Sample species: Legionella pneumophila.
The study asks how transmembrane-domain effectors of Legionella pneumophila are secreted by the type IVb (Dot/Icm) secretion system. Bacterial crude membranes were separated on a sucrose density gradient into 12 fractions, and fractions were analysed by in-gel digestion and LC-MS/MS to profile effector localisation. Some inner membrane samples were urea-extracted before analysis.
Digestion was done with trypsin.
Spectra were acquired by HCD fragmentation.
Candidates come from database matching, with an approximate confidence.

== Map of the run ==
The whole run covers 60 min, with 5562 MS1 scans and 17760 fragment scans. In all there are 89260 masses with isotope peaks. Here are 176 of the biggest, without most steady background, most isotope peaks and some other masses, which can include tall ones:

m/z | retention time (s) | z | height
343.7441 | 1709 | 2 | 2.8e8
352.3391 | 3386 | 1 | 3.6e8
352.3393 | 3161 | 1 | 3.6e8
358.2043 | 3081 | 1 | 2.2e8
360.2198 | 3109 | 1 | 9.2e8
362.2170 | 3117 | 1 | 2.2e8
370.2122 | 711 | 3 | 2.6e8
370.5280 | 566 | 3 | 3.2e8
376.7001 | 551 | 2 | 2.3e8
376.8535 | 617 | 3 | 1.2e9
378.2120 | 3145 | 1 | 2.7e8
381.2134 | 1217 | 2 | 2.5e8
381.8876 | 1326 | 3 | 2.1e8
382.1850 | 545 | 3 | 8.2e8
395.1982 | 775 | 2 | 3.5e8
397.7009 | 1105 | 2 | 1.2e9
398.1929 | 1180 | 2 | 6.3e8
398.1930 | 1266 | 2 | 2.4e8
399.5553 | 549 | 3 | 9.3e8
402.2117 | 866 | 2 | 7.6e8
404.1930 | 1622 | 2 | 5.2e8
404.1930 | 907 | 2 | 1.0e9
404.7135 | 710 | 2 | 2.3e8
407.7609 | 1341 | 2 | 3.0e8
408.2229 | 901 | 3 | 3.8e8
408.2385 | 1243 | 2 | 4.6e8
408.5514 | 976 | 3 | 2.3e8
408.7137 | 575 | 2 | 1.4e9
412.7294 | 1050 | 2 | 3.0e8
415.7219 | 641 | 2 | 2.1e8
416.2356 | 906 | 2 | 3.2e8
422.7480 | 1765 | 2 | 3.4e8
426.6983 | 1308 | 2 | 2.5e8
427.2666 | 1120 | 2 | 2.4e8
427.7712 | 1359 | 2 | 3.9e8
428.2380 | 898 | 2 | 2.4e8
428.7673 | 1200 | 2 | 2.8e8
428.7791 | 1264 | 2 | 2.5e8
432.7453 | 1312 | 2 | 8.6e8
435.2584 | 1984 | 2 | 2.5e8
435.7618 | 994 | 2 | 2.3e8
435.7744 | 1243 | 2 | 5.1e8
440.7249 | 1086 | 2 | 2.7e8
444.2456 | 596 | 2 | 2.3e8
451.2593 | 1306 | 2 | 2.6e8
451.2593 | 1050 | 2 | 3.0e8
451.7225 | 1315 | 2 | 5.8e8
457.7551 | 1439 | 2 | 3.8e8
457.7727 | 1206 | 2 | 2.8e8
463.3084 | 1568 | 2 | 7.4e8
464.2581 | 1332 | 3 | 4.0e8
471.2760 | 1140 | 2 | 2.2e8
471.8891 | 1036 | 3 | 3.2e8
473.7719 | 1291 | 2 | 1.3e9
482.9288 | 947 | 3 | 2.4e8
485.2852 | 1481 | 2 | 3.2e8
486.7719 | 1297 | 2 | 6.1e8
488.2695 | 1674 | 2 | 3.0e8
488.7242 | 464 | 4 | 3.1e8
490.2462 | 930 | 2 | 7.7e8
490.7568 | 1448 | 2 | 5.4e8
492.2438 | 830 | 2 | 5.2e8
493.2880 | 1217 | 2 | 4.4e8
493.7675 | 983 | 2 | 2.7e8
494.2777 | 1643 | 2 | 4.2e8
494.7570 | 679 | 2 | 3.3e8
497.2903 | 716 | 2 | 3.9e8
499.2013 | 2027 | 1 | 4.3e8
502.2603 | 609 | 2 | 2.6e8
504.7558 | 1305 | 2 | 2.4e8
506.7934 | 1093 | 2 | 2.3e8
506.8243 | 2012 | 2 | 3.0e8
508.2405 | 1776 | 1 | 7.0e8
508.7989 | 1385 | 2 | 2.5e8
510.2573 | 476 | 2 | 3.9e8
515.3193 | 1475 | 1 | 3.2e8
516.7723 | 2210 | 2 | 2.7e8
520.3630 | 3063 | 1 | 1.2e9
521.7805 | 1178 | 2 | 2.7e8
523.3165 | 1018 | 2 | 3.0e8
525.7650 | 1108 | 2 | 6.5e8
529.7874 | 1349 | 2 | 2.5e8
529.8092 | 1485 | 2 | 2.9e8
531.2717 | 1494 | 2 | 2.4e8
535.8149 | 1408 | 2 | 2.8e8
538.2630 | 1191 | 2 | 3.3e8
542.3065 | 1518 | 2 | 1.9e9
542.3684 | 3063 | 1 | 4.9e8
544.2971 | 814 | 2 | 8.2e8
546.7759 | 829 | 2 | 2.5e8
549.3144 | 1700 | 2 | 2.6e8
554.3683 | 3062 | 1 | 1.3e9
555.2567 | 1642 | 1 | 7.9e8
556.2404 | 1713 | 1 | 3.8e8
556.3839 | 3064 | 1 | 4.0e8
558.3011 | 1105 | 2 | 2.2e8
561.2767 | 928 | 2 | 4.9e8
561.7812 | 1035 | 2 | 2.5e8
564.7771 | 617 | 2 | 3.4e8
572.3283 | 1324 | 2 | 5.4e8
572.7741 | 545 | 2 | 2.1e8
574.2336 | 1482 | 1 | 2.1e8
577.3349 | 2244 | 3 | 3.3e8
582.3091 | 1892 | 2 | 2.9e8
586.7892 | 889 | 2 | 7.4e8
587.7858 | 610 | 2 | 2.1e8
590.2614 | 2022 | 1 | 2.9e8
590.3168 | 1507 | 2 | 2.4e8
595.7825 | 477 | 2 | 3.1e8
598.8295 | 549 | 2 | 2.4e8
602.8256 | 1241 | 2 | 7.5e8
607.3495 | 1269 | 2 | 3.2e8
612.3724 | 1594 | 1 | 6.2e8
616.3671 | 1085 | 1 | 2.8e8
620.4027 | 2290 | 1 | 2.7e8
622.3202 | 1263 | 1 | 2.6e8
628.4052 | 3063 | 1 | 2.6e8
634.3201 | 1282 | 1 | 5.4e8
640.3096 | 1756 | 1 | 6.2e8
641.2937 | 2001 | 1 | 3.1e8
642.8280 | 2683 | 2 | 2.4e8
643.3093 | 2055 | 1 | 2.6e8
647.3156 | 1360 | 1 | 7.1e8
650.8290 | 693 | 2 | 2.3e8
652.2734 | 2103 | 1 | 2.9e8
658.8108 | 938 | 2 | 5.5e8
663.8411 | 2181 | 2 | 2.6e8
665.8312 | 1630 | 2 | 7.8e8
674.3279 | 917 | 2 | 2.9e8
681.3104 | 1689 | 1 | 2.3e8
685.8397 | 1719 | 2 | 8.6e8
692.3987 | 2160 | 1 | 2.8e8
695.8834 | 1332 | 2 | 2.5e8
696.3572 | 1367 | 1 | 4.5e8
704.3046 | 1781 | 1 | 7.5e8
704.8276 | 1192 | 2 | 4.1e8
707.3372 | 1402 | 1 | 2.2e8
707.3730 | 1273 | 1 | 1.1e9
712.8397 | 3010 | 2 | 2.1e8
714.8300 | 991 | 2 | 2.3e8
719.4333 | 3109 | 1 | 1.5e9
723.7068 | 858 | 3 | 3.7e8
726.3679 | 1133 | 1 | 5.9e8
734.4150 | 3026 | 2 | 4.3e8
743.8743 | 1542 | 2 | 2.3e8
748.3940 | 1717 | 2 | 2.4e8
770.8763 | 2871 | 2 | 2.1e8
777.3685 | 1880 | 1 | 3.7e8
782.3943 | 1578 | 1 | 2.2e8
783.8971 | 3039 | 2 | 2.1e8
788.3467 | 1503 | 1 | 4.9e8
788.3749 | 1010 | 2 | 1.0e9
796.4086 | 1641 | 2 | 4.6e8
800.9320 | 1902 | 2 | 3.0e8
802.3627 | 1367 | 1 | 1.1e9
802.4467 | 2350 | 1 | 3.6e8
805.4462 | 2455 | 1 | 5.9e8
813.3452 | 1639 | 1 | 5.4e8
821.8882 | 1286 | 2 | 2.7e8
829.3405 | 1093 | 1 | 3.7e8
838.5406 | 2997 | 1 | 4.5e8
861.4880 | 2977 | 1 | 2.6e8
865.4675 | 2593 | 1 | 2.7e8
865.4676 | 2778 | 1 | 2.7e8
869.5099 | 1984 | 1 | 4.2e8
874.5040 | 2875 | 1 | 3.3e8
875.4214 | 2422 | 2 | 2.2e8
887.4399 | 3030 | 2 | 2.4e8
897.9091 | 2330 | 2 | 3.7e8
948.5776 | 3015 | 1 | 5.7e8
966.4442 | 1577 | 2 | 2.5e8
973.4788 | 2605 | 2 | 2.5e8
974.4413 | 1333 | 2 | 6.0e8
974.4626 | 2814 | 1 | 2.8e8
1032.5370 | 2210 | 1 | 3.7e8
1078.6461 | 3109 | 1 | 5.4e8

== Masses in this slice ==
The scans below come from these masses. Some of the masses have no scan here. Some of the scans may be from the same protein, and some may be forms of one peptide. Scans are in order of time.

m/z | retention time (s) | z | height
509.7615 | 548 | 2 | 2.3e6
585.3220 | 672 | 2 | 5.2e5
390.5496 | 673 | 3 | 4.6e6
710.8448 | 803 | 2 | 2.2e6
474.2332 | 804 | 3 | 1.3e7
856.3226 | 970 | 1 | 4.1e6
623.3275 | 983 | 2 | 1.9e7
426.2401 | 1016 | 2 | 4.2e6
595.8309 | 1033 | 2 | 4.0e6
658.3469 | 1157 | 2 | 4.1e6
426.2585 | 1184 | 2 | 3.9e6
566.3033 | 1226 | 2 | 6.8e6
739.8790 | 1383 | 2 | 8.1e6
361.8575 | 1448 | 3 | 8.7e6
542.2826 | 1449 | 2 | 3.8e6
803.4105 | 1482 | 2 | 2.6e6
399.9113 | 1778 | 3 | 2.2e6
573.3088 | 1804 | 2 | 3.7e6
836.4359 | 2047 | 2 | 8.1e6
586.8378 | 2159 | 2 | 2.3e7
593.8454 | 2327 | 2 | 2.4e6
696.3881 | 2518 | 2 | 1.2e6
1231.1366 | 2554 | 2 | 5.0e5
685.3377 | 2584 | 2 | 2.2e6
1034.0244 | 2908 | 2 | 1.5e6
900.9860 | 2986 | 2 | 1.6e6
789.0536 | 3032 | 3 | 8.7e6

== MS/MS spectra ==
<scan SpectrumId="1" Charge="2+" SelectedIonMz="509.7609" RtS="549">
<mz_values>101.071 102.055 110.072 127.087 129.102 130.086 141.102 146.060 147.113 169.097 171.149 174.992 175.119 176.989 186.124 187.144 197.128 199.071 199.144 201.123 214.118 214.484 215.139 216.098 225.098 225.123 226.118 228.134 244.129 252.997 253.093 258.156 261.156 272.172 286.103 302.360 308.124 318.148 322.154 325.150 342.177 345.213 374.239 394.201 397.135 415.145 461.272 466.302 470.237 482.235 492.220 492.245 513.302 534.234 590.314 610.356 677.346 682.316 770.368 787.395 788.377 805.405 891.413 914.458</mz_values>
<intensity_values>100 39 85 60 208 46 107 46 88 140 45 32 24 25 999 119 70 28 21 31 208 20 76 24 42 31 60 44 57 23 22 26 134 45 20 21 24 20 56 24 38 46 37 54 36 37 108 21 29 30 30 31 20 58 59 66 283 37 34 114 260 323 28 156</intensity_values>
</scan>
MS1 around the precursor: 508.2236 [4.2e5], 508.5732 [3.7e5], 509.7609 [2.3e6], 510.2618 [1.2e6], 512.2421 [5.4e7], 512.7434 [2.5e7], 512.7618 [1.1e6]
Top hit: NVQSESLNK (very strong, 99%)
Source protein: Lysosomal dipeptide transporter MFSD1 (JBJ86_01990, A0AAN5SZP9)
Fragment assignments: 101.07: immonium Q | 102.06: immonium E | 129.10: y1-H2O+ | 130.09: y1-NH3+ | 147.11: y1+ | 186.12: a2+ | 201.12: internal-SL | 214.12: b2+ | 216.10: internal-QS | 228.13: internal-VQ | 244.13: y2-NH3+ | 261.16: y2+ | 325.15: b3-NH3+ | 342.18: b3+ | 374.24: y3+ | 394.20: y7-H2O++ | 461.27: y4+ | 590.31: y5+ | 677.35: y6+ | 787.40: y7-H2O+ | 788.38: y7-NH3+ | 805.41: y7+

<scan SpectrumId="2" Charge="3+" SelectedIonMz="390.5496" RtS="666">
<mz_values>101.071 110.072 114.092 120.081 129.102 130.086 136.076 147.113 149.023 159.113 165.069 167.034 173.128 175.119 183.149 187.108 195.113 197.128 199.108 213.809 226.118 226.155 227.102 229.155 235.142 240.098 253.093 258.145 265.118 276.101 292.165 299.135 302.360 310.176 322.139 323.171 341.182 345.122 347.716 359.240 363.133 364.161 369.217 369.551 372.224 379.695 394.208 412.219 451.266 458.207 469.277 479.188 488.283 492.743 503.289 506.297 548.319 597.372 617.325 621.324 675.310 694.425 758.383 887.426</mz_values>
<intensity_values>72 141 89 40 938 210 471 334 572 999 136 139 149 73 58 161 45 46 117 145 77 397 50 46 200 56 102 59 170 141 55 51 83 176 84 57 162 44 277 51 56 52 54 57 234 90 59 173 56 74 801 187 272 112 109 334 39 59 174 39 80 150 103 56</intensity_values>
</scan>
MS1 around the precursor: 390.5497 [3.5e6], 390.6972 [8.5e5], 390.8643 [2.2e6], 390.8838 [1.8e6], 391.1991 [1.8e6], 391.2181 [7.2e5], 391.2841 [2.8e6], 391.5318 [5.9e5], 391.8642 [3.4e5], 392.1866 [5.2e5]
Top hit: M(ox)QSLPKPPQK (very strong, 99%)
Source protein: Multidrug efflux MFS outer membrane protein (RND family) (lpg0662, Q5ZXR9)
Fragment assignments: 101.07: immonium Q | 129.10: y1-H2O+ | 130.09: y1-NH3+ | 147.11: y1+ | 235.14: y4++ | 258.15: y2-NH3+ | 276.10: b2+ | 299.14: b3-CH4SO+ | 323.17: internal-PPQ | 345.12: b3-H2O+ | 347.72: y6++ | 363.13: b3+ | 369.22: parent-CH4SO+++ | 369.55: parent-CH4SO+++ isotope | 372.22: y3+ | 412.22: b4-CH4SO+ | 451.27: y4-H2O+ | 458.21: b4-H2O+ | 469.28: y4+ | 503.29: y9-NH3++ | 548.32: internal-PKPPQ | 597.37: y5+ | 694.43: y6+

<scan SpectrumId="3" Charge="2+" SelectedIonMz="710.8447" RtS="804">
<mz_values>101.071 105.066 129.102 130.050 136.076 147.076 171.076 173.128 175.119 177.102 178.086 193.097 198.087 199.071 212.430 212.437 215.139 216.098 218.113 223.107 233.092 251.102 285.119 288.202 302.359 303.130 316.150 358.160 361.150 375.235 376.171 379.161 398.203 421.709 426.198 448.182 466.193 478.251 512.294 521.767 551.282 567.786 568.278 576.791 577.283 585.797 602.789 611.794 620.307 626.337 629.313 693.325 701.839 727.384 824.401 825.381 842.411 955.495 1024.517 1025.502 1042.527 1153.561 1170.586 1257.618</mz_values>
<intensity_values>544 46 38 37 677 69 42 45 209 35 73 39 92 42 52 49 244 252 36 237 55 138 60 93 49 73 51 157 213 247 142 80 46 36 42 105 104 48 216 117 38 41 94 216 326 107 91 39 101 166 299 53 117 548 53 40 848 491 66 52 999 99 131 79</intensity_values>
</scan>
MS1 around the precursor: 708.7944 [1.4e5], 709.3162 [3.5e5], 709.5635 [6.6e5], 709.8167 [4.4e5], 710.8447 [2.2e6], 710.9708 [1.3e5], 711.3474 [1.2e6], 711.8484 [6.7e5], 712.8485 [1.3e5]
Top hit: YSQSLDTNHSLR (very strong, 99%)
Source protein: Multidrug efflux MFS outer membrane protein (RND family) (lpg0662, Q5ZXR9)
Fragment assignments: 101.07: immonium Q | 136.08: immonium Y | 175.12: y1+ | 198.09: internal-SQ-H2O | 216.10: internal-SQ | 223.11: a2+ | 233.09: b2-H2O+ | 251.10: b2+ | 285.12: internal-SQS-H2O | 288.20: y2+ | 303.13: internal-SQS | 316.15: internal-SLD | 361.15: b3-H2O+ | 375.24: y3+ | 379.16: b3+ | 421.71: y7++ | 448.18: b4-H2O+ | 466.19: b4+ | 478.25: y8++ | 512.29: y4+ | 521.77: y9++ | 576.79: y10-H2O++ | 577.28: y10-NH3++ | 585.80: y10++ | 620.31: y11-H2O++ | 626.34: y5+ | 629.31: y11++ | 701.84: parent-H2O++ | 727.38: y6+ | 824.40: y7-H2O+ | 825.38: y7-NH3+ | 842.41: y7+ | 955.50: y8+ | 1024.52: y9-H2O+ | 1025.50: y9-NH3+ | 1042.53: y9+ | 1153.56: y10-NH3+ | 1170.59: y10+ | 1257.62: y11+

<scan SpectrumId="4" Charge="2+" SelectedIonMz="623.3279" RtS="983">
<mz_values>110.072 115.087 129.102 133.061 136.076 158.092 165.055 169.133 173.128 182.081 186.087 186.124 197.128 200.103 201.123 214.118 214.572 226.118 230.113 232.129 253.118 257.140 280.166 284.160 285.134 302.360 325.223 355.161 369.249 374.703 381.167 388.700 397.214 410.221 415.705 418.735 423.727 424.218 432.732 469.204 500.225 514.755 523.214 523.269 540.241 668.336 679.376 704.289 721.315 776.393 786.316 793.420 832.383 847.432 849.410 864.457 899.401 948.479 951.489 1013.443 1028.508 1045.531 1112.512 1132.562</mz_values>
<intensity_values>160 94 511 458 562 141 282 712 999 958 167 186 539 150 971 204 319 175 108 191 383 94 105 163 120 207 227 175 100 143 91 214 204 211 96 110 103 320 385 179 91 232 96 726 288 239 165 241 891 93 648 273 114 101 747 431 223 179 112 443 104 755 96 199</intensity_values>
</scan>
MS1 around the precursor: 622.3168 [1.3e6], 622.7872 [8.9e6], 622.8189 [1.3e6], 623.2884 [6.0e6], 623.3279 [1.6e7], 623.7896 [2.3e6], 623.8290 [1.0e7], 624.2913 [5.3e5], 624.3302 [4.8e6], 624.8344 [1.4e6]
Top hit: ISPVKPQENAY (very strong, 99%)
Source protein: Peptidase (JBJ86_05660, A0AAN5T088)
Fragment assignments: 136.08: immonium Y | 158.09: internal-NA-CO | 169.13: internal-PV-CO | 173.13: a2+ | 182.08: y1+ | 186.09: internal-NA | 197.13: internal-PV | 201.12: b2+ | 226.12: internal-PQ | 253.12: y2+ | 280.17: b3-H2O+ | 284.16: internal-SPV | 325.22: internal-PVK | 355.16: internal-PQE | 469.20: internal-PQEN | 514.76: y9-NH3++ | 523.27: y9++ | 540.24: internal-PQENA | 679.38: internal-PVKPQE | 704.29: y6-NH3+ | 721.32: y6+ | 832.38: y7-NH3+ | 849.41: y7+ | 948.48: y8+ | 1028.51: y9-NH3+ | 1045.53: y9+ | 1132.56: y10+

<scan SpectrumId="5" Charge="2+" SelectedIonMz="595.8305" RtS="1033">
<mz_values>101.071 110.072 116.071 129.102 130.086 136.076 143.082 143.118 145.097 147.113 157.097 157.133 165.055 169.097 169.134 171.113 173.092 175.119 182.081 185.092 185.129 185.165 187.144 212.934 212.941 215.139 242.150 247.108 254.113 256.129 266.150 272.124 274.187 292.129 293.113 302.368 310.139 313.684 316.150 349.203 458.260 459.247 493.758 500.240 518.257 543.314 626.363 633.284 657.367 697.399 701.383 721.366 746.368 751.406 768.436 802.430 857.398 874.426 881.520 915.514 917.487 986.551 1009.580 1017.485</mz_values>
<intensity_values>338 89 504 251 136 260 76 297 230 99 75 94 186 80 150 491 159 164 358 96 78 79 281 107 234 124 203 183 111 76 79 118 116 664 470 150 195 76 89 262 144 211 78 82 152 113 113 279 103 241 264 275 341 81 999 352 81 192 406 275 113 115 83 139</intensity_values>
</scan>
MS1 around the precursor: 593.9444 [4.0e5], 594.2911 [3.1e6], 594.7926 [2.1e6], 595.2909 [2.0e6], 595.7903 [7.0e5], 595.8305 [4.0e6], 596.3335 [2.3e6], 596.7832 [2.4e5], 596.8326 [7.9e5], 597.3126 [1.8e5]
Top hit: KAVAQQAAIQY (very strong, 99%)
Source protein: Multidrug efflux MFS outer membrane protein (RND family) (lpg0662, Q5ZXR9)
Fragment assignments: 101.07: immonium Q | 136.08: immonium Y | 182.08: y1+ | 242.15: internal-AVA | 292.13: y2-H2O+ | 293.11: y2-NH3+ | 310.14: y2+ | 313.68: b6++ | 349.20: b7++ | 626.36: b6+ | 697.40: b7+ | 751.41: b8-NH3+ | 768.44: b8+ | 881.52: b9+ | 1009.58: b10+

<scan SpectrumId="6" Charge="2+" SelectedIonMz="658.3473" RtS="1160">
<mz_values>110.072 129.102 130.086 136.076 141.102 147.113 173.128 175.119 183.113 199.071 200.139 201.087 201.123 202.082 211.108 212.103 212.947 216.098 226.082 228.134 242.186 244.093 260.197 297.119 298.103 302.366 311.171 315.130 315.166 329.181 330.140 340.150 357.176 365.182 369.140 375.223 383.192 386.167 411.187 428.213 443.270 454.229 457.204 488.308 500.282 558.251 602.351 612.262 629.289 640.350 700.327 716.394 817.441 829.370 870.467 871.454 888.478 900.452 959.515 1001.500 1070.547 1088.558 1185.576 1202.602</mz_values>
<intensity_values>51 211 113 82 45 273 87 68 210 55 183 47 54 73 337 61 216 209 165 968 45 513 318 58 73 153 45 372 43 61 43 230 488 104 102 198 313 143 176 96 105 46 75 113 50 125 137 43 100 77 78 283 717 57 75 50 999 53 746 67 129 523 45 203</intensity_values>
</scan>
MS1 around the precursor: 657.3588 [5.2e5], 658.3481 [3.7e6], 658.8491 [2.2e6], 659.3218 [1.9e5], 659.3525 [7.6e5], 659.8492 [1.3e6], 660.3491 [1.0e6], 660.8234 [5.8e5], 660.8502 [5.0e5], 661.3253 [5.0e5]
Top hit: INEAATNNLDIK (very strong, 99%)
Source protein: Multidrug efflux MFS outer membrane protein (RND family) (lpg0662, Q5ZXR9)
Fragment assignments: 129.10: y1-H2O+ | 130.09: y1-NH3+ | 147.11: y1+ | 200.14: a2+ | 201.09: internal-EA | 211.11: b2-NH3+ | 216.10: internal-TN | 226.08: internal-NE-H2O | 228.13: b2+ | 242.19: y2-H2O+ | 244.09: internal-NE | 260.20: y2+ | 297.12: internal-NEA-H2O | 315.13: internal-NEA | 329.18: a3+ | 330.14: internal-TNN | 340.15: b3-NH3+ | 357.18: b3+ | 375.22: y3+ | 386.17: internal-NEAA | 411.19: b4-NH3+ | 428.21: b4+ | 457.20: internal-NNLD | 488.31: y4+ | 602.35: y5+ | 716.39: y6+ | 817.44: y7+ | 870.47: y8-H2O+ | 871.45: y8-NH3+ | 888.48: y8+ | 959.52: y9+ | 1070.55: y10-H2O+ | 1088.56: y10+ | 1185.58: y11-NH3+ | 1202.60: y11+

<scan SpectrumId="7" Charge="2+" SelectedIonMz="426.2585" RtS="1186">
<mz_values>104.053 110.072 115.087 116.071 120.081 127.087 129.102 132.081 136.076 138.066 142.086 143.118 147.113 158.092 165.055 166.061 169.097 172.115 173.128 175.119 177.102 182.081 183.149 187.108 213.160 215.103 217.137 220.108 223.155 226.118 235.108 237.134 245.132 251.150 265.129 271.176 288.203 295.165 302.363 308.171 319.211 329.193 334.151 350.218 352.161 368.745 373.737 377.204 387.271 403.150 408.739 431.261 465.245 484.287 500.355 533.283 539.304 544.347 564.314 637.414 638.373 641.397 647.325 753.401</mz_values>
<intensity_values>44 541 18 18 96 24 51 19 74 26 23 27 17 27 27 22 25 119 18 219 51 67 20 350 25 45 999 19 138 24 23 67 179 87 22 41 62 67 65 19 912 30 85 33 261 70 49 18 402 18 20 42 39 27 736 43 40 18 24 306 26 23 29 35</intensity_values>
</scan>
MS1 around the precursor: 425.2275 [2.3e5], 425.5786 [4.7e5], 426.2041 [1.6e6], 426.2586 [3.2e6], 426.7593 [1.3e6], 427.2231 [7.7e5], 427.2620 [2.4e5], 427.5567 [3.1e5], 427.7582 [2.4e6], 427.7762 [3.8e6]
Top hit: DVHIVLR (very strong, 99%)
Source protein: Peptidase (JBJ86_05660, A0AAN5T088)
Fragment assignments: 110.07: immonium H | 158.09: y1-NH3+ | 175.12: y1+ | 187.11: a2+ | 213.16: internal-IV | 215.10: b2+ | 223.16: internal-HI-CO | 237.13: internal-VH | 251.15: internal-HI | 271.18: y2-NH3+ | 288.20: y2+ | 319.21: y5++ | 334.15: b3-H2O+ | 350.22: internal-VHI | 352.16: b3+ | 368.75: y6++ | 387.27: y3+ | 465.25: b4+ | 500.36: y4+ | 564.31: b5+ | 637.41: y5+

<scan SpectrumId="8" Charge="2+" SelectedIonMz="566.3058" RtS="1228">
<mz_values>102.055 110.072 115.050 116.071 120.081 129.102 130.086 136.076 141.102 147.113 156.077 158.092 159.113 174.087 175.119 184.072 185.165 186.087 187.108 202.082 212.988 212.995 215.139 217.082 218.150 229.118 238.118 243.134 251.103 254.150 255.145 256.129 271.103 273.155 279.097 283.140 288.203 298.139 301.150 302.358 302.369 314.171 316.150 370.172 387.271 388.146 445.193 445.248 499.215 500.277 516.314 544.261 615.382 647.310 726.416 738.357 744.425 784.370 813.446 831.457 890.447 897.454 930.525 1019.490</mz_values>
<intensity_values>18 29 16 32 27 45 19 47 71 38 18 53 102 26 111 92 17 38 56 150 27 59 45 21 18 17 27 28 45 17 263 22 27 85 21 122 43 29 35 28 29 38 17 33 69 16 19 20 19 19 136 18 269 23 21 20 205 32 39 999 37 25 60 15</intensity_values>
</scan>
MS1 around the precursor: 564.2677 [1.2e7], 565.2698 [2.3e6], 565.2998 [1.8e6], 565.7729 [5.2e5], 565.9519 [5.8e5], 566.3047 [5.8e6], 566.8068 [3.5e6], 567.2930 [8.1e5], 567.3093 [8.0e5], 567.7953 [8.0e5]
Top hit: GGSVSEVEVIR (very strong, 99%)
Source protein: Membrane fusion protein (MFP) family protein (JBK99_02115, A0A378KIG8)
Fragment assignments: 102.06: immonium E | 115.05: b2+ | 158.09: y1-NH3+ | 159.11: internal-SV-CO | 174.09: a3+ | 175.12: y1+ | 184.07: b3-H2O+ | 187.11: internal-SV | 202.08: b3+ | 217.08: internal-SE | 229.12: internal-EV | 273.16: a4+ | 283.14: b4-H2O+ | 288.20: y2+ | 298.14: internal-VSE-H2O | 301.15: b4+ | 316.15: internal-VSE | 370.17: b5-H2O+ | 387.27: y3+ | 445.19: internal-SEVE | 499.22: b6-H2O+ | 500.28: y9-H2O++ | 516.31: y4+ | 615.38: y5+ | 726.42: y6-H2O+ | 744.43: y6+ | 813.45: y7-H2O+ | 831.46: y7+ | 930.53: y8+

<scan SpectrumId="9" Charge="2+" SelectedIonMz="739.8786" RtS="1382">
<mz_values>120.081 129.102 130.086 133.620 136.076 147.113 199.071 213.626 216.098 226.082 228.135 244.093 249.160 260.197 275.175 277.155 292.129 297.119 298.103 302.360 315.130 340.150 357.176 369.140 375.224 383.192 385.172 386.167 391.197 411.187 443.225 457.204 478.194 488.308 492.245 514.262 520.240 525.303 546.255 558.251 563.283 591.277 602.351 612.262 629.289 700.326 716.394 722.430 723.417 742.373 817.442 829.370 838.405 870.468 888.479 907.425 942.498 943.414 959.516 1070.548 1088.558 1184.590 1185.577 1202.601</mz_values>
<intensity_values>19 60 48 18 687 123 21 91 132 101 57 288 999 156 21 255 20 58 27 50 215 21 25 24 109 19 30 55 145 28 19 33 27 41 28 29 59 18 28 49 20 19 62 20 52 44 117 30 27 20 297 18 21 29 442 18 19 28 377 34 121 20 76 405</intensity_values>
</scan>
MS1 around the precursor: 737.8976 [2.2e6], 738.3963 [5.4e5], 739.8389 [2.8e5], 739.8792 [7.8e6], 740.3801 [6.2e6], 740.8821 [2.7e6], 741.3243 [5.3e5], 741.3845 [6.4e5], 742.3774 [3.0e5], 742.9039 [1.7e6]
Compared with scan 6, the neutral mass is about 163.06 Da heavier. Recurring here: that scan's y4+, y5+, y6+, y7+, y8+, y9+, y10+ and y11+. Shifted by that mass: scan 6's b2+ to 391.20 (b3+ here), b3+ to 520.24 (b4+ here), b4+ to 591.28 (b5+ here).
Top hit: YINEAATNNLDIK (very strong, 99%)
Source protein: Multidrug efflux MFS outer membrane protein (RND family) (lpg0662, Q5ZXR9)
Fragment assignments: 129.10: y1-H2O+ | 130.09: y1-NH3+ | 136.08: immonium Y | 147.11: y1+ | 216.10: internal-TN | 226.08: internal-NE-H2O | 228.14: internal-IN | 244.09: internal-NE | 249.16: a2+ | 260.20: y2+ | 277.16: b2+ | 297.12: internal-NEA-H2O | 315.13: internal-NEA | 357.18: internal-INE | 375.22: y3+ | 386.17: internal-NEAA | 391.20: b3+ | 443.23: internal-TNNL | 457.20: internal-NNLD | 488.31: y4+ | 492.25: a4+ | 520.24: b4+ | 563.28: a5+ | 591.28: b5+ | 602.35: y5+ | 716.39: y6+ | 817.44: y7+ | 870.47: y8-H2O+ | 888.48: y8+ | 942.50: y9-NH3+ | 959.52: y9+ | 1070.55: y10-H2O+ | 1088.56: y10+ | 1184.59: y11-H2O+ | 1185.58: y11-NH3+ | 1202.60: y11+

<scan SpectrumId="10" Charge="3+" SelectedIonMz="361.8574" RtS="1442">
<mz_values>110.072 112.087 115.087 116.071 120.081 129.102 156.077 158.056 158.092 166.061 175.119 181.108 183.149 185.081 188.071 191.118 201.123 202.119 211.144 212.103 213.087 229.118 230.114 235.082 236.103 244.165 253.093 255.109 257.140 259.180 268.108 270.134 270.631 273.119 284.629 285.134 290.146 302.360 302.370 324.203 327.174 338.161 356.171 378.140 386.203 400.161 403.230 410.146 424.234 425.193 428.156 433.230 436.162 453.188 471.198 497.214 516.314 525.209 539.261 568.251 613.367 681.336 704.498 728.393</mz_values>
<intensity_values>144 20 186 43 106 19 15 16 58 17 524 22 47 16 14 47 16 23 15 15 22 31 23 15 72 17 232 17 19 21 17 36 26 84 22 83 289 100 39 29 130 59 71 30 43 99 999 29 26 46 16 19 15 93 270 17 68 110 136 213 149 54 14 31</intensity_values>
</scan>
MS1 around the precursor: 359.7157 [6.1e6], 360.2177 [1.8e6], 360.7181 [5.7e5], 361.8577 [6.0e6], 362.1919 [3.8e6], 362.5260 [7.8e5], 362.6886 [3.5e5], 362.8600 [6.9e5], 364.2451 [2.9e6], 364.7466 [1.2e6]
Top hit: AFHDPLLDR (very strong, 99%)
Source protein: Multidrug efflux MFS outer membrane protein (RND family) (lpg0662, Q5ZXR9)
Fragment assignments: 110.07: immonium H | 112.09: immonium R-NH3 | 120.08: immonium F | 158.09: y1-NH3+ | 175.12: y1+ | 183.15: internal-PL-CO | 191.12: a2+ | 201.12: internal-LD-CO | 202.12: y3++ | 211.14: internal-PL | 213.09: internal-DP | 229.12: internal-LD | 236.10: b4++ | 253.09: internal-HD | 257.14: internal-FH-CO | 273.12: y2-NH3+ | 284.63: b5++ | 285.13: internal-FH | 290.15: y2+ | 338.16: b3-H2O+ | 356.17: b3+ | 386.20: y3-NH3+ | 400.16: internal-FHD | 403.23: y3+ | 433.23: y7++ | 453.19: b4-H2O+ | 471.20: b4+ | 497.21: internal-FHDP | 516.31: y4+ | 568.25: b5+ | 613.37: y5+ | 681.34: b6+ | 728.39: y6+

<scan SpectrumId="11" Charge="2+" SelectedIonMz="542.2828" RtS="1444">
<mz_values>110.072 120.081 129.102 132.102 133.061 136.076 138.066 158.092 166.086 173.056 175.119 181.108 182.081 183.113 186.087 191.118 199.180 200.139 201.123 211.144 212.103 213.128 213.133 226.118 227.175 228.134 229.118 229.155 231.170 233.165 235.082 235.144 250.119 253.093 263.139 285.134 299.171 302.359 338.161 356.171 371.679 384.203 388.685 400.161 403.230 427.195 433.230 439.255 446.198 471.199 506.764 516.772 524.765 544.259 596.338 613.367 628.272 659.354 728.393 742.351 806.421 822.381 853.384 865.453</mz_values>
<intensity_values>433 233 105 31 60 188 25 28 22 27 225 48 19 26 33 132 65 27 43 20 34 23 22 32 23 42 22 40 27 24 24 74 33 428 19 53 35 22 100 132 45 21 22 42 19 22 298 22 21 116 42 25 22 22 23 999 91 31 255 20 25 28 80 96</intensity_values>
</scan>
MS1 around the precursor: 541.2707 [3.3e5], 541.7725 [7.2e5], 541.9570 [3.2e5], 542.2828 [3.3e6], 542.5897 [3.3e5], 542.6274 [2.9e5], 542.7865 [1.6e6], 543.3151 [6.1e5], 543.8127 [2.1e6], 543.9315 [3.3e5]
The same neutral mass as scan 10, in a different charge state and at about the same time. Recurring here: that scan's b3+, b4+, y1+, y3+, y5+, y6+ and y7++.
Top hit: AFHDPLLDR (very strong, 99%)
Source protein: Multidrug efflux MFS outer membrane protein (RND family) (lpg0662, Q5ZXR9)
Fragment assignments: 110.07: immonium H | 120.08: immonium F | 158.09: y1-NH3+ | 175.12: y1+ | 191.12: a2+ | 199.18: internal-LL-CO | 201.12: internal-LD-CO | 211.14: internal-PL | 227.18: internal-LL | 229.12: internal-LD | 253.09: internal-HD | 285.13: internal-FH | 338.16: b3-H2O+ | 356.17: b3+ | 400.16: internal-FHD | 403.23: y3+ | 433.23: y7++ | 439.26: internal-DPLL | 471.20: b4+ | 506.76: y8++ | 596.34: y5-NH3+ | 613.37: y5+ | 728.39: y6+ | 865.45: y7+

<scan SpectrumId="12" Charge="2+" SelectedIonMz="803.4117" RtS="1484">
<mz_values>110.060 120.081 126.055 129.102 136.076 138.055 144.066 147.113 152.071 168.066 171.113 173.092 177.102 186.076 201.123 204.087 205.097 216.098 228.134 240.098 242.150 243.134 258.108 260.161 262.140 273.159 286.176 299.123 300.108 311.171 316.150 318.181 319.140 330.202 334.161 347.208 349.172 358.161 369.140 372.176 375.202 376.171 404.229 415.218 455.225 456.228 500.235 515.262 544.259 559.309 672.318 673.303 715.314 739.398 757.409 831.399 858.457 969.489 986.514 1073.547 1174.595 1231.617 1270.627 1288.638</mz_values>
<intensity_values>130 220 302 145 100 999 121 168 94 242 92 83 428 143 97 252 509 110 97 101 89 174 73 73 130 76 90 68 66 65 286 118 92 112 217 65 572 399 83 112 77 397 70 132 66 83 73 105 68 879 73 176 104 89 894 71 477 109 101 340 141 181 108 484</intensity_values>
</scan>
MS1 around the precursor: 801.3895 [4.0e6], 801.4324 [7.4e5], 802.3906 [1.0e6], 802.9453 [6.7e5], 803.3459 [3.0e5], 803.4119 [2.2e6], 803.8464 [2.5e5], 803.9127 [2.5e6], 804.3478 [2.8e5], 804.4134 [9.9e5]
Top hit: GFIGGTSQTPTPISDK (very strong, 99%)
Source protein: Transcription termination/antitermination protein NusG (nusG, A0A2S6F5I9)
Fragment assignments: 120.08: immonium F | 129.10: y1-H2O+ | 147.11: y1+ | 171.11: internal-IG | 177.10: a2+ | 201.12: internal-IS | 205.10: b2+ | 216.10: internal-SQ | 228.13: internal-IGG | 262.14: y2+ | 316.15: internal-ISD | 318.18: b3+ | 347.21: a4+ | 349.17: y3+ | 375.20: b4+ | 515.26: b6-H2O+ | 559.31: y5+ | 739.40: y7-H2O+ | 757.41: y7+ | 831.40: b9-H2O+ | 858.46: y8+ | 969.49: y9-NH3+ | 986.51: y9+ | 1073.55: y10+ | 1174.60: y11+ | 1231.62: y12+ | 1270.63: y13-H2O+ | 1288.64: y13+

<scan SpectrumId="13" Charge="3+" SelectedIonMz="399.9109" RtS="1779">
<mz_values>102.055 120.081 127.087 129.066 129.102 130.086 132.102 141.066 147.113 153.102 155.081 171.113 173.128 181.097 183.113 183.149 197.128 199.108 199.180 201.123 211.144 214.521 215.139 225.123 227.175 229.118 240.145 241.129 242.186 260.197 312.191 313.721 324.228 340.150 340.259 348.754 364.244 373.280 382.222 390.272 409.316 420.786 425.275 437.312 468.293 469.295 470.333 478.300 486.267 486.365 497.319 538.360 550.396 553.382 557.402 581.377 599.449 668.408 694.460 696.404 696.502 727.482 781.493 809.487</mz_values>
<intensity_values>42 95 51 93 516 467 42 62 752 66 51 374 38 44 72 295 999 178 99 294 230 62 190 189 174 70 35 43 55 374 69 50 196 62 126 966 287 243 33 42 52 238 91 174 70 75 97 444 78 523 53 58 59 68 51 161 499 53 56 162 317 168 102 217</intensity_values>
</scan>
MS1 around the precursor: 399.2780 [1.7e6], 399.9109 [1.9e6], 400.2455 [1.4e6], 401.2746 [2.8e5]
Top hit: ELDLTRPLLK (very strong, 99%)
Source protein: Membrane fusion protein (MFP) family protein (JBK99_02115, A0A378KIG8)
Fragment assignments: 102.06: a1+ | 129.10: y1-H2O+ | 130.09: y1-NH3+ | 147.11: y1+ | 215.14: a2+ | 225.12: b2-H2O+ | 242.19: y2-H2O+ | 260.20: y2+ | 313.72: y5++ | 324.23: internal-PLL | 340.15: b3-H2O+ | 364.24: y6++ | 373.28: y3+ | 420.79: y7++ | 468.29: internal-LTRP | 469.30: y8-H2O++ | 470.33: y4+ | 478.30: y8++ | 486.27: internal-DLTR | 727.48: y6+
Likely interfering peptide: TPILILK (2+), giving 199.11: b2+ | 312.19: b3+ | 425.28: b4+ | 486.37: y4+ | 538.36: b5+ | 599.45: y5+ | 696.50: y6+

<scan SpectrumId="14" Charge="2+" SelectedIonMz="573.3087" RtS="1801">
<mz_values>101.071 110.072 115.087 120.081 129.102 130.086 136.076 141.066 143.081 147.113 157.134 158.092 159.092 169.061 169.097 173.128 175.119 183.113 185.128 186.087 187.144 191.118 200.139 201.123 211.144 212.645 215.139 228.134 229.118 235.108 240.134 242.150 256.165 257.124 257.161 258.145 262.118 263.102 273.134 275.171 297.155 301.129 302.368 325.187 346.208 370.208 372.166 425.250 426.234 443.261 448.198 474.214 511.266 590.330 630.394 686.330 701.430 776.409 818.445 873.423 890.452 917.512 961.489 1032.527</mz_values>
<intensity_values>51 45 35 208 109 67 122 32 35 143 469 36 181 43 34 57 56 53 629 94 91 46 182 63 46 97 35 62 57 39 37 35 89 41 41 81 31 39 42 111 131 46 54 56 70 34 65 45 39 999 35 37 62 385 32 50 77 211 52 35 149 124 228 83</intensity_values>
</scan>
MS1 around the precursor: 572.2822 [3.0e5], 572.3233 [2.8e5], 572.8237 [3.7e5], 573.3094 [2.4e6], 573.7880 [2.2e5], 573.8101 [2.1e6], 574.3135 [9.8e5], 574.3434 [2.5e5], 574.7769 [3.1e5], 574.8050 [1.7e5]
Top hit: LAANWFPAQK (very strong, 99%)
Source protein: Lysosomal dipeptide transporter MFSD1 (JBJ86_01990, A0AAN5SZP9)
Fragment assignments: 101.07: immonium Q | 115.09: internal-AA-CO | 120.08: immonium F | 129.10: y1-H2O+ | 130.09: y1-NH3+ | 143.08: internal-AA | 147.11: y1+ | 157.13: a2+ | 158.09: internal-AN-CO | 159.09: immonium W | 169.10: internal-PA | 185.13: b2+ | 186.09: internal-AN | 256.17: b3+ | 257.12: internal-AAN | 257.16: y2-H2O+ | 258.15: y2-NH3+ | 273.13: internal-NW-CO | 275.17: y2+ | 297.16: internal-PAQ | 301.13: internal-NW | 346.21: y3+ | 370.21: b4+ | 372.17: internal-ANW | 425.25: y4-H2O+ | 426.23: y4-NH3+ | 443.26: y4+ | 448.20: internal-NWF | 590.33: y5+ | 686.33: b6-NH3+ | 776.41: y6+ | 873.42: y7-NH3+ | 890.45: y7+ | 961.49: y8+ | 1032.53: y9+

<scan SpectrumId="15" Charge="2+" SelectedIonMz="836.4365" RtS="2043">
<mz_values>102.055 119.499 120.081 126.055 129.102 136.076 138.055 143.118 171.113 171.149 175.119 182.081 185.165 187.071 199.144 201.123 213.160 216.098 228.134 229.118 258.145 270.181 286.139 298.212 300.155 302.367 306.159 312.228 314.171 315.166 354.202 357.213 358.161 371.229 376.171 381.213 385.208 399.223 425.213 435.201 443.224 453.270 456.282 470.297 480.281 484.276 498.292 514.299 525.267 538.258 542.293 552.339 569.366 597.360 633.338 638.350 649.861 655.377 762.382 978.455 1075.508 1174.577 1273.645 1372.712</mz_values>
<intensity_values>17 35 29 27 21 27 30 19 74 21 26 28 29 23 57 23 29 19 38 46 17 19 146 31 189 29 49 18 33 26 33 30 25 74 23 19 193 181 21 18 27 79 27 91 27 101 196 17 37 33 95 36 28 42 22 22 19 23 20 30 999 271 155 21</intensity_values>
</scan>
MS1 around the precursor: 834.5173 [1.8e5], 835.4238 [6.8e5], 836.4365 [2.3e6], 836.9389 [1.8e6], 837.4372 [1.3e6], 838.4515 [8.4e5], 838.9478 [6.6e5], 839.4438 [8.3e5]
Top hit: IGEVVVPSEEVVEMR (very strong, 99%)
Source protein: Transcription termination/antitermination protein NusG (nusG, A0A2S6F5I9)
Fragment assignments: 102.06: immonium E | 143.12: a2+ | 171.11: b2+ | 171.15: internal-VV-CO | 175.12: y1+ | 187.07: internal-GE | 199.14: internal-VV | 201.12: internal-EV-CO | 229.12: internal-EV | 286.14: internal-GEV | 298.21: internal-VVV | 300.16: b3+ | 306.16: y2+ | 358.16: internal-EEV | 371.23: a4+ | 381.21: b4-H2O+ | 385.21: internal-GEVV | 399.22: b4+ | 435.20: y3+ | 470.30: a5+ | 480.28: b5-H2O+ | 498.29: b5+ | 538.26: y9++ | 569.37: a6+ | 597.36: b6+ | 633.34: y5+ | 762.38: y6+ | 978.46: y8+ | 1075.51: y9+ | 1174.58: y10+ | 1273.65: y11+ | 1372.71: y12+

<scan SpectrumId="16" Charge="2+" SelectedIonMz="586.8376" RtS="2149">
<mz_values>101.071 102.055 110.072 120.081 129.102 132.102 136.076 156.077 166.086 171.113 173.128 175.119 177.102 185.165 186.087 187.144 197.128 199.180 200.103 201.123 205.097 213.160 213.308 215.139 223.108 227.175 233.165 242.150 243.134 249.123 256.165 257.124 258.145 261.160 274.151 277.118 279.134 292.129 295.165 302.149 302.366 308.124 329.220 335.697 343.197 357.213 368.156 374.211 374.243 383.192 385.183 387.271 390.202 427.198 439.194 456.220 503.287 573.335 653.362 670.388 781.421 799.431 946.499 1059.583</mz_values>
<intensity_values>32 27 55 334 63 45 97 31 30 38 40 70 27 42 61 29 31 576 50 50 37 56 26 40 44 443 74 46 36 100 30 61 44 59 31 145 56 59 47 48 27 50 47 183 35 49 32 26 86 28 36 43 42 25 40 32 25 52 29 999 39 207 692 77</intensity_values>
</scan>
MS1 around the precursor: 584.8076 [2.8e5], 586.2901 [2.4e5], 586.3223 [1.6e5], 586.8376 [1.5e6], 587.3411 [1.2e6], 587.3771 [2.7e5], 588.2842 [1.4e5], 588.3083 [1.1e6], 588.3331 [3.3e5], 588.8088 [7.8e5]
Top hit: ILFEPGEVIR (very strong, 99%)
Source protein: Transcription termination/antitermination protein NusG (nusG, A0A2S6F5I9)
Fragment assignments: 102.06: immonium E | 120.08: immonium F | 175.12: y1+ | 185.17: internal-VI-CO | 199.18: a2+ | 213.16: internal-VI | 227.18: b2+ | 233.17: internal-LF-CO | 249.12: internal-FE-CO | 261.16: internal-LF | 277.12: internal-FE | 335.70: y6++ | 374.24: b3+ | 383.19: internal-PGEV | 387.27: y3+ | 390.20: internal-LFE | 503.29: b4+ | 573.34: y5+ | 653.36: y6-NH3+ | 670.39: y6+ | 781.42: y7-H2O+ | 799.43: y7+ | 946.50: y8+ | 1059.58: y9+

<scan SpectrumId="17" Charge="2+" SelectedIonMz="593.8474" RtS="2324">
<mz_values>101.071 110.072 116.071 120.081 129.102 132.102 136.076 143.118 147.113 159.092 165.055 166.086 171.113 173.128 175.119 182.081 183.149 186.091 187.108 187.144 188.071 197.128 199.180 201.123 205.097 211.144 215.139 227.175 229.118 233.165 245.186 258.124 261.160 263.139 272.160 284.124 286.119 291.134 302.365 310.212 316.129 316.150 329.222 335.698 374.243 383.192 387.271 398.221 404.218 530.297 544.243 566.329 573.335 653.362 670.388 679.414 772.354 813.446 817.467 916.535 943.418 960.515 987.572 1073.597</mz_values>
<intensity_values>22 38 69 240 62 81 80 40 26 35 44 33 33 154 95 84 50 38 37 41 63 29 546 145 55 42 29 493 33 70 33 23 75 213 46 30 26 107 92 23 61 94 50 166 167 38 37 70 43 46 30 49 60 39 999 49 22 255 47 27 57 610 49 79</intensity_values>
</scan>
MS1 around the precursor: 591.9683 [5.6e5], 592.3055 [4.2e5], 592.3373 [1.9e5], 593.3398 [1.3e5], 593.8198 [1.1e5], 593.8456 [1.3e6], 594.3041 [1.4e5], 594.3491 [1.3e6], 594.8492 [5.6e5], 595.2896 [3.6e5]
Relative to scan 16, the neutral mass is about 14.02 Da heavier. The peaks in common include scan 16's b2+, b3+, y1+, y3+, y5+, y6+ and y6++. Shifted by that mass: that scan's y7+ to 813.45, y8+ to 960.52, y9+ to 1073.60.
Top hit: ILFE(me)PGEVIR (strong, 90%)
Source protein: Transcription termination/antitermination protein NusG (nusG, A0A2S6F5I9)
Fragment assignments: 120.08: immonium F | 175.12: y1+ | 199.18: a2+ | 201.12: internal-EV-CO | 227.18: b2+ | 229.12: internal-EV | 233.17: internal-LF-CO | 261.16: internal-LF | 263.14: internal-FE(me)-CO | 284.12: internal-PGE | 291.13: internal-FE(me) | 335.70: y6++ | 374.24: b3+ | 383.19: internal-PGEV | 387.27: y3+ | 398.22: y7-H2O++ | 404.22: internal-LFE(me) | 573.34: y5+ | 653.36: b6-H2O+ | 670.39: y6+ | 813.45: y7+ | 960.52: y8+ | 1073.60: y9+

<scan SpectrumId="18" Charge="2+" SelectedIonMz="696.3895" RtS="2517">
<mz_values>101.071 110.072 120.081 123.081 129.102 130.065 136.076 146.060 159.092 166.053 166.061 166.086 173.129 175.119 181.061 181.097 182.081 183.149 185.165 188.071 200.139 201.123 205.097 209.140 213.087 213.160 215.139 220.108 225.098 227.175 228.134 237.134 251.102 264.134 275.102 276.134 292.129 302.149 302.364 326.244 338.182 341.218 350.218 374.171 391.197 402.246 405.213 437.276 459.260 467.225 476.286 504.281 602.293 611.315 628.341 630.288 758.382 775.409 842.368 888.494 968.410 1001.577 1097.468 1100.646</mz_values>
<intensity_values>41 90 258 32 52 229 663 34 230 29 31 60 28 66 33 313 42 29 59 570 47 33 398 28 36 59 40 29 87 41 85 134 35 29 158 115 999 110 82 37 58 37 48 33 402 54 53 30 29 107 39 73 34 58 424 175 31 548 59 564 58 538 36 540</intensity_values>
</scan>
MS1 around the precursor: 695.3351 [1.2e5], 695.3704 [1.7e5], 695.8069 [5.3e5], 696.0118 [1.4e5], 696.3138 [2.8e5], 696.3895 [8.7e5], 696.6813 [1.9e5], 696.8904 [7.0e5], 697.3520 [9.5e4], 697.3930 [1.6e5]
Top hit: YQVILFPENLR (very strong, 99%)
Source protein: Uncharacterized protein (C3928_04585, A0A2S6F1K3)
Fragment assignments: 101.07: immonium Q | 120.08: immonium F | 136.08: immonium Y | 175.12: y1+ | 185.17: internal-VI-CO | 200.14: internal-QV-CO | 213.16: internal-VI | 227.18: internal-IL | 228.13: internal-QV | 264.13: a2+ | 275.10: b2-NH3+ | 292.13: b2+ | 326.24: internal-VIL | 341.22: internal-QVI | 374.17: b3-NH3+ | 391.20: b3+ | 402.25: y3+ | 476.29: a4+ | 504.28: b4+ | 611.32: y5-NH3+ | 628.34: y5+ | 758.38: y6-NH3+ | 775.41: y6+ | 888.49: y7+ | 1001.58: y8+ | 1100.65: y9+

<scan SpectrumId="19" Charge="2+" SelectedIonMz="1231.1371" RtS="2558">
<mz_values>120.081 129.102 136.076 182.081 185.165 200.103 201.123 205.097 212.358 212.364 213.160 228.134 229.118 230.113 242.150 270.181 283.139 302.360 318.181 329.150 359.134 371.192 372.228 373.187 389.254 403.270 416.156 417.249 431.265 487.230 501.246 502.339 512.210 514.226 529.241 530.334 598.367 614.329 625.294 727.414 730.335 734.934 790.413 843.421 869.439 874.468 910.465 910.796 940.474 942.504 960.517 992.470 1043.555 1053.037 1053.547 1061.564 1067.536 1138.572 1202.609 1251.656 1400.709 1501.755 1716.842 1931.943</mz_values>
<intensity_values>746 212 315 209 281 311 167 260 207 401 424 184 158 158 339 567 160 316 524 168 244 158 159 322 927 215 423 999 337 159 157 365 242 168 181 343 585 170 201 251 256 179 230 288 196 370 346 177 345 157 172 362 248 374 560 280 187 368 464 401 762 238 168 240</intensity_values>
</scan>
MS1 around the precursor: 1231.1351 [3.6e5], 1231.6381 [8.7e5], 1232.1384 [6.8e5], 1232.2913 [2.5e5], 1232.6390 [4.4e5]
Top hit: VLGFIGGTSQTPTPISDKEAQAIM (strong, 90%)
Source protein: Transcription termination/antitermination protein NusG (nusG, A0A2S6F5I9)
Fragment assignments: 120.08: immonium F | 185.17: a2+ | 213.16: b2+ | 228.13: internal-IGG | 270.18: b3+ | 318.18: internal-LGF | 389.25: a4+ | 417.25: b4+ | 431.27: internal-LGFI | 502.34: a5+ | 530.33: b5+ | 727.41: b8-H2O+ | 790.41: y7+ | 942.50: b10-H2O+ | 960.52: b10+ | 992.47: y9+ | 1043.56: b11-H2O+ | 1061.56: b11+ | 1202.61: y11+ | 1400.71: y13+ | 1501.76: y14+ | 1716.84: y16+ | 1931.94: y19+

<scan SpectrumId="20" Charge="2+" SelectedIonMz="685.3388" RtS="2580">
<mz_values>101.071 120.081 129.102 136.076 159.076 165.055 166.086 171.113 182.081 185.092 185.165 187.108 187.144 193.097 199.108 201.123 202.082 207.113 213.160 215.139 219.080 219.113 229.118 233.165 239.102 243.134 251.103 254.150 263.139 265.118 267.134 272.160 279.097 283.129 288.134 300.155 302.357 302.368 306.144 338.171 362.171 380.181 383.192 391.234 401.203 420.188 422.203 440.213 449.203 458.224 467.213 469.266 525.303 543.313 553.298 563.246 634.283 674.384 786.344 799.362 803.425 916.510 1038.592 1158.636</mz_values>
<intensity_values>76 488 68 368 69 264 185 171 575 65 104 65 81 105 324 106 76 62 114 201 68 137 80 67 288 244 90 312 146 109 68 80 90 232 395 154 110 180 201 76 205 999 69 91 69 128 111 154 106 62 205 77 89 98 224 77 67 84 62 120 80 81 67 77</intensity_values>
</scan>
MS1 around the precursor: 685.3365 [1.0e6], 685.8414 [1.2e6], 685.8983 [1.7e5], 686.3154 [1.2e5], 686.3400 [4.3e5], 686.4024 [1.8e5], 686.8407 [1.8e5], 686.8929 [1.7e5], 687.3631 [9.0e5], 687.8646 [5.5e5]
Top hit: GTLEGIFANSPTY (very strong, 99%)
Source protein: Multidrug efflux MFS outer membrane protein (RND family) (lpg0662, Q5ZXR9)
Fragment assignments: 120.08: immonium F | 136.08: immonium Y | 159.08: b2+ | 171.11: internal-GI | 182.08: y1+ | 185.09: internal-SP | 187.14: internal-TL-CO | 199.11: internal-PT | 202.08: internal-NS | 215.14: internal-TL | 219.11: internal-FA | 243.13: internal-LE | 254.15: b3-H2O+ | 265.12: y2-H2O+ | 272.16: b3+ | 283.13: y2+ | 300.16: internal-LEG | 362.17: y3-H2O+ | 380.18: y3+ | 383.19: b4-H2O+ | 401.20: b4+ | 420.19: internal-FANS | 440.21: b5-H2O+ | 449.20: y4-H2O+ | 458.22: b5+ | 467.21: y4+ | 553.30: b6-H2O+ | 563.25: y5-H2O+ | 634.28: y6-H2O+ | 799.36: y7+

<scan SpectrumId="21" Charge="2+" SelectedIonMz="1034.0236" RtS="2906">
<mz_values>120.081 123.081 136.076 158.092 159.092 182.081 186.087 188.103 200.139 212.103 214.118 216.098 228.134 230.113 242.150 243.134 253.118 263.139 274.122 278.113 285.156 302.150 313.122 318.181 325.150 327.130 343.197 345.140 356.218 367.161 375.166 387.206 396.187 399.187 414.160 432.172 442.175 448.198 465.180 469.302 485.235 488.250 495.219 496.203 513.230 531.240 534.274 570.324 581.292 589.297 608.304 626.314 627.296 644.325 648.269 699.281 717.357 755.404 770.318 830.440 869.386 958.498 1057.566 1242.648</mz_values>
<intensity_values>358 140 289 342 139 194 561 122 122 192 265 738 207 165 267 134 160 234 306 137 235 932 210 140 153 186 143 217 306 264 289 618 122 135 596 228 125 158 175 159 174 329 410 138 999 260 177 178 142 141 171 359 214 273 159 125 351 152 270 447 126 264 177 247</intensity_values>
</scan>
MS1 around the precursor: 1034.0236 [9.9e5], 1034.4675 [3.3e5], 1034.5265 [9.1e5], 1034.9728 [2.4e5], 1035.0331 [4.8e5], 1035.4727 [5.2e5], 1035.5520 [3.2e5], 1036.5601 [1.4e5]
Top hit: NTESVLPNYITQIQVNAY (strong, 90%)
Source protein: Multidrug efflux MFS outer membrane protein (RND family) (lpg0662, Q5ZXR9)
Fragment assignments: 136.08: immonium Y | 182.08: y1+ | 188.10: a2+ | 216.10: b2+ | 253.12: y2+ | 285.16: internal-VNA | 327.13: b3-H2O+ | 343.20: internal-ITQ | 345.14: b3+ | 367.16: y3+ | 375.17: internal-PNY | 414.16: b4-H2O+ | 432.17: b4+ | 488.25: internal-LPNY | 513.23: b5-H2O+ | 531.24: b5+ | 589.30: internal-PNYIT | 626.31: b6-H2O+ | 627.30: b6-NH3+ | 644.33: b6+ | 717.36: internal-PNYITQ

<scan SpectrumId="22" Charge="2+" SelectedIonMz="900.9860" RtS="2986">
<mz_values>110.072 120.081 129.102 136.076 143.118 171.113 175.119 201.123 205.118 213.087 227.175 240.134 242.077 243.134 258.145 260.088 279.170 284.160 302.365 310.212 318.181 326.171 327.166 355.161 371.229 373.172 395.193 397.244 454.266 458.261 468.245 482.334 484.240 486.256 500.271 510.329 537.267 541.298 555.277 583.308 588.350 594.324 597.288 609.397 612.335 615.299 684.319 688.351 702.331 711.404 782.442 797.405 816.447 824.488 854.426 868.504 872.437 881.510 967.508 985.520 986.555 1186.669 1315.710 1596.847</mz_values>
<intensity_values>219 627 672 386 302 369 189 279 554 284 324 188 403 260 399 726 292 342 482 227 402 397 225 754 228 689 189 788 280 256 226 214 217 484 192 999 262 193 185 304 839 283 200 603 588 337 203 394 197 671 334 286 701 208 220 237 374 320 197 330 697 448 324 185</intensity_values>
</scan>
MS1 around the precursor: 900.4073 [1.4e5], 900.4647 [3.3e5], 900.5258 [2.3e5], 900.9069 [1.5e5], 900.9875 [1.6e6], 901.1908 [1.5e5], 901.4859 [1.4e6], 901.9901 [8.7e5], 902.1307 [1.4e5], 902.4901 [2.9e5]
Top hit: DGSLLESLGIKPDLSAVS (very strong, 99%)
Source protein: Peptidase (JBJ86_05660, A0AAN5T088)
Fragment assignments: 205.12: y2+ | 242.08: b3-H2O+ | 258.15: y3-H2O+ | 260.09: b3+ | 326.17: internal-PDL | 355.16: b4-H2O+ | 371.23: internal-GSLL | 373.17: b4+ | 454.27: internal-IKPD | 458.26: y5-H2O+ | 468.25: b5-H2O+ | 484.24: internal-PDLSA | 486.26: b5+ | 583.31: internal-PDLSAV | 597.29: b6-H2O+ | 615.30: b6+ | 684.32: b7-H2O+ | 688.35: y7+ | 702.33: b7+ | 797.41: b8-H2O+ | 816.45: y8+ | 854.43: b9-H2O+ | 872.44: b9+ | 967.51: b10-H2O+ | 985.52: b10+ | 986.56: y10+ | 1186.67: y12+ | 1315.71: y13+ | 1596.85: b16+

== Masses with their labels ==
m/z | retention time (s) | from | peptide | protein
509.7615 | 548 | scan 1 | NVQSESLNK | Lysosomal dipeptide transporter MFSD1 (A0AAN5SZP9)
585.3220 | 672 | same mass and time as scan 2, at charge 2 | M(ox)QSLPKPPQK | Multidrug efflux MFS outer membrane protein (RND family) (Q5ZXR9)
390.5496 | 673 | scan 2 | M(ox)QSLPKPPQK | Multidrug efflux MFS outer membrane protein (RND family) (Q5ZXR9)
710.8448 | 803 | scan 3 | YSQSLDTNHSLR | Multidrug efflux MFS outer membrane protein (RND family) (Q5ZXR9)
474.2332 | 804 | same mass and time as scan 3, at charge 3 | YSQSLDTNHSLR | Multidrug efflux MFS outer membrane protein (RND family) (Q5ZXR9)
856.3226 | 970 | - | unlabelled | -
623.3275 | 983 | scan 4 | ISPVKPQENAY | Peptidase (A0AAN5T088)
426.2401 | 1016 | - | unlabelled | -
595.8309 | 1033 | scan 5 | KAVAQQAAIQY | Multidrug efflux MFS outer membrane protein (RND family) (Q5ZXR9)
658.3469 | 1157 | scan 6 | INEAATNNLDIK | Multidrug efflux MFS outer membrane protein (RND family) (Q5ZXR9)
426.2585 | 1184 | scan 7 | DVHIVLR | Peptidase (A0AAN5T088)
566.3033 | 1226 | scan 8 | GGSVSEVEVIR | Membrane fusion protein (MFP) family protein (A0A378KIG8)
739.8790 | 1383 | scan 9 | YINEAATNNLDIK | Multidrug efflux MFS outer membrane protein (RND family) (Q5ZXR9)
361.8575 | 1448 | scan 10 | AFHDPLLDR | Multidrug efflux MFS outer membrane protein (RND family) (Q5ZXR9)
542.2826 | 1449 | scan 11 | AFHDPLLDR | Multidrug efflux MFS outer membrane protein (RND family) (Q5ZXR9)
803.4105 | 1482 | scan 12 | GFIGGTSQTPTPISDK | nusG
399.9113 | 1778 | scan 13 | ELDLTRPLLK | Membrane fusion protein (MFP) family protein (A0A378KIG8)
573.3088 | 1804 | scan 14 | LAANWFPAQK | Lysosomal dipeptide transporter MFSD1 (A0AAN5SZP9)
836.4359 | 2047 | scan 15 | IGEVVVPSEEVVEMR | nusG
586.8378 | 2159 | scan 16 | ILFEPGEVIR | nusG
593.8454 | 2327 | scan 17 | ILFE(me)PGEVIR | nusG
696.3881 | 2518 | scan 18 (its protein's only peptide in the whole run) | YQVILFPENLR | Uncharacterized protein (A0A2S6F1K3) (rests on one peptide)
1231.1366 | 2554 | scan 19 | VLGFIGGTSQTPTPISDKEAQAIM | nusG
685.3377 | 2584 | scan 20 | GTLEGIFANSPTY | Multidrug efflux MFS outer membrane protein (RND family) (Q5ZXR9)
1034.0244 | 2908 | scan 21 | NTESVLPNYITQIQVNAY | Multidrug efflux MFS outer membrane protein (RND family) (Q5ZXR9)
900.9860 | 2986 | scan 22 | DGSLLESLGIKPDLSAVS | Peptidase (A0AAN5T088)
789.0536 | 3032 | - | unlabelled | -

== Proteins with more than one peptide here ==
- Scans 1 and 14: 2 peptides of Lysosomal dipeptide transporter MFSD1 (JBJ86_01990, A0AAN5SZP9). These scans cover residues 5-13 and 135-144 of its 432 residues.
- Scans 2, 3, 5, 6, 9, 10, 11, 20 and 21: 8 peptides of Multidrug efflux MFS outer membrane protein (RND family) (lpg0662, Q5ZXR9). These scans cover residues 56-77, 115-127, 236-253, 273-282, 372-382 and 400-411 of its 479 residues.
- Scans 4, 7 and 22: 3 peptides of Peptidase (JBJ86_05660, A0AAN5T088). These scans cover residues 80-90, 180-186 and 208-225 of its 363 residues.
- Scans 8 and 13: 2 peptides of Membrane fusion protein (MFP) family protein (JBK99_02115, A0A378KIG8). These scans cover residues 157-177 of its 378 residues.
- Scans 12, 15, 16, 17 and 19: 4 peptides of Transcription termination/antitermination protein NusG (nusG, A0A2S6F5I9). These scans cover residues 42-56, 92-115 and 129-138 of its 184 residues.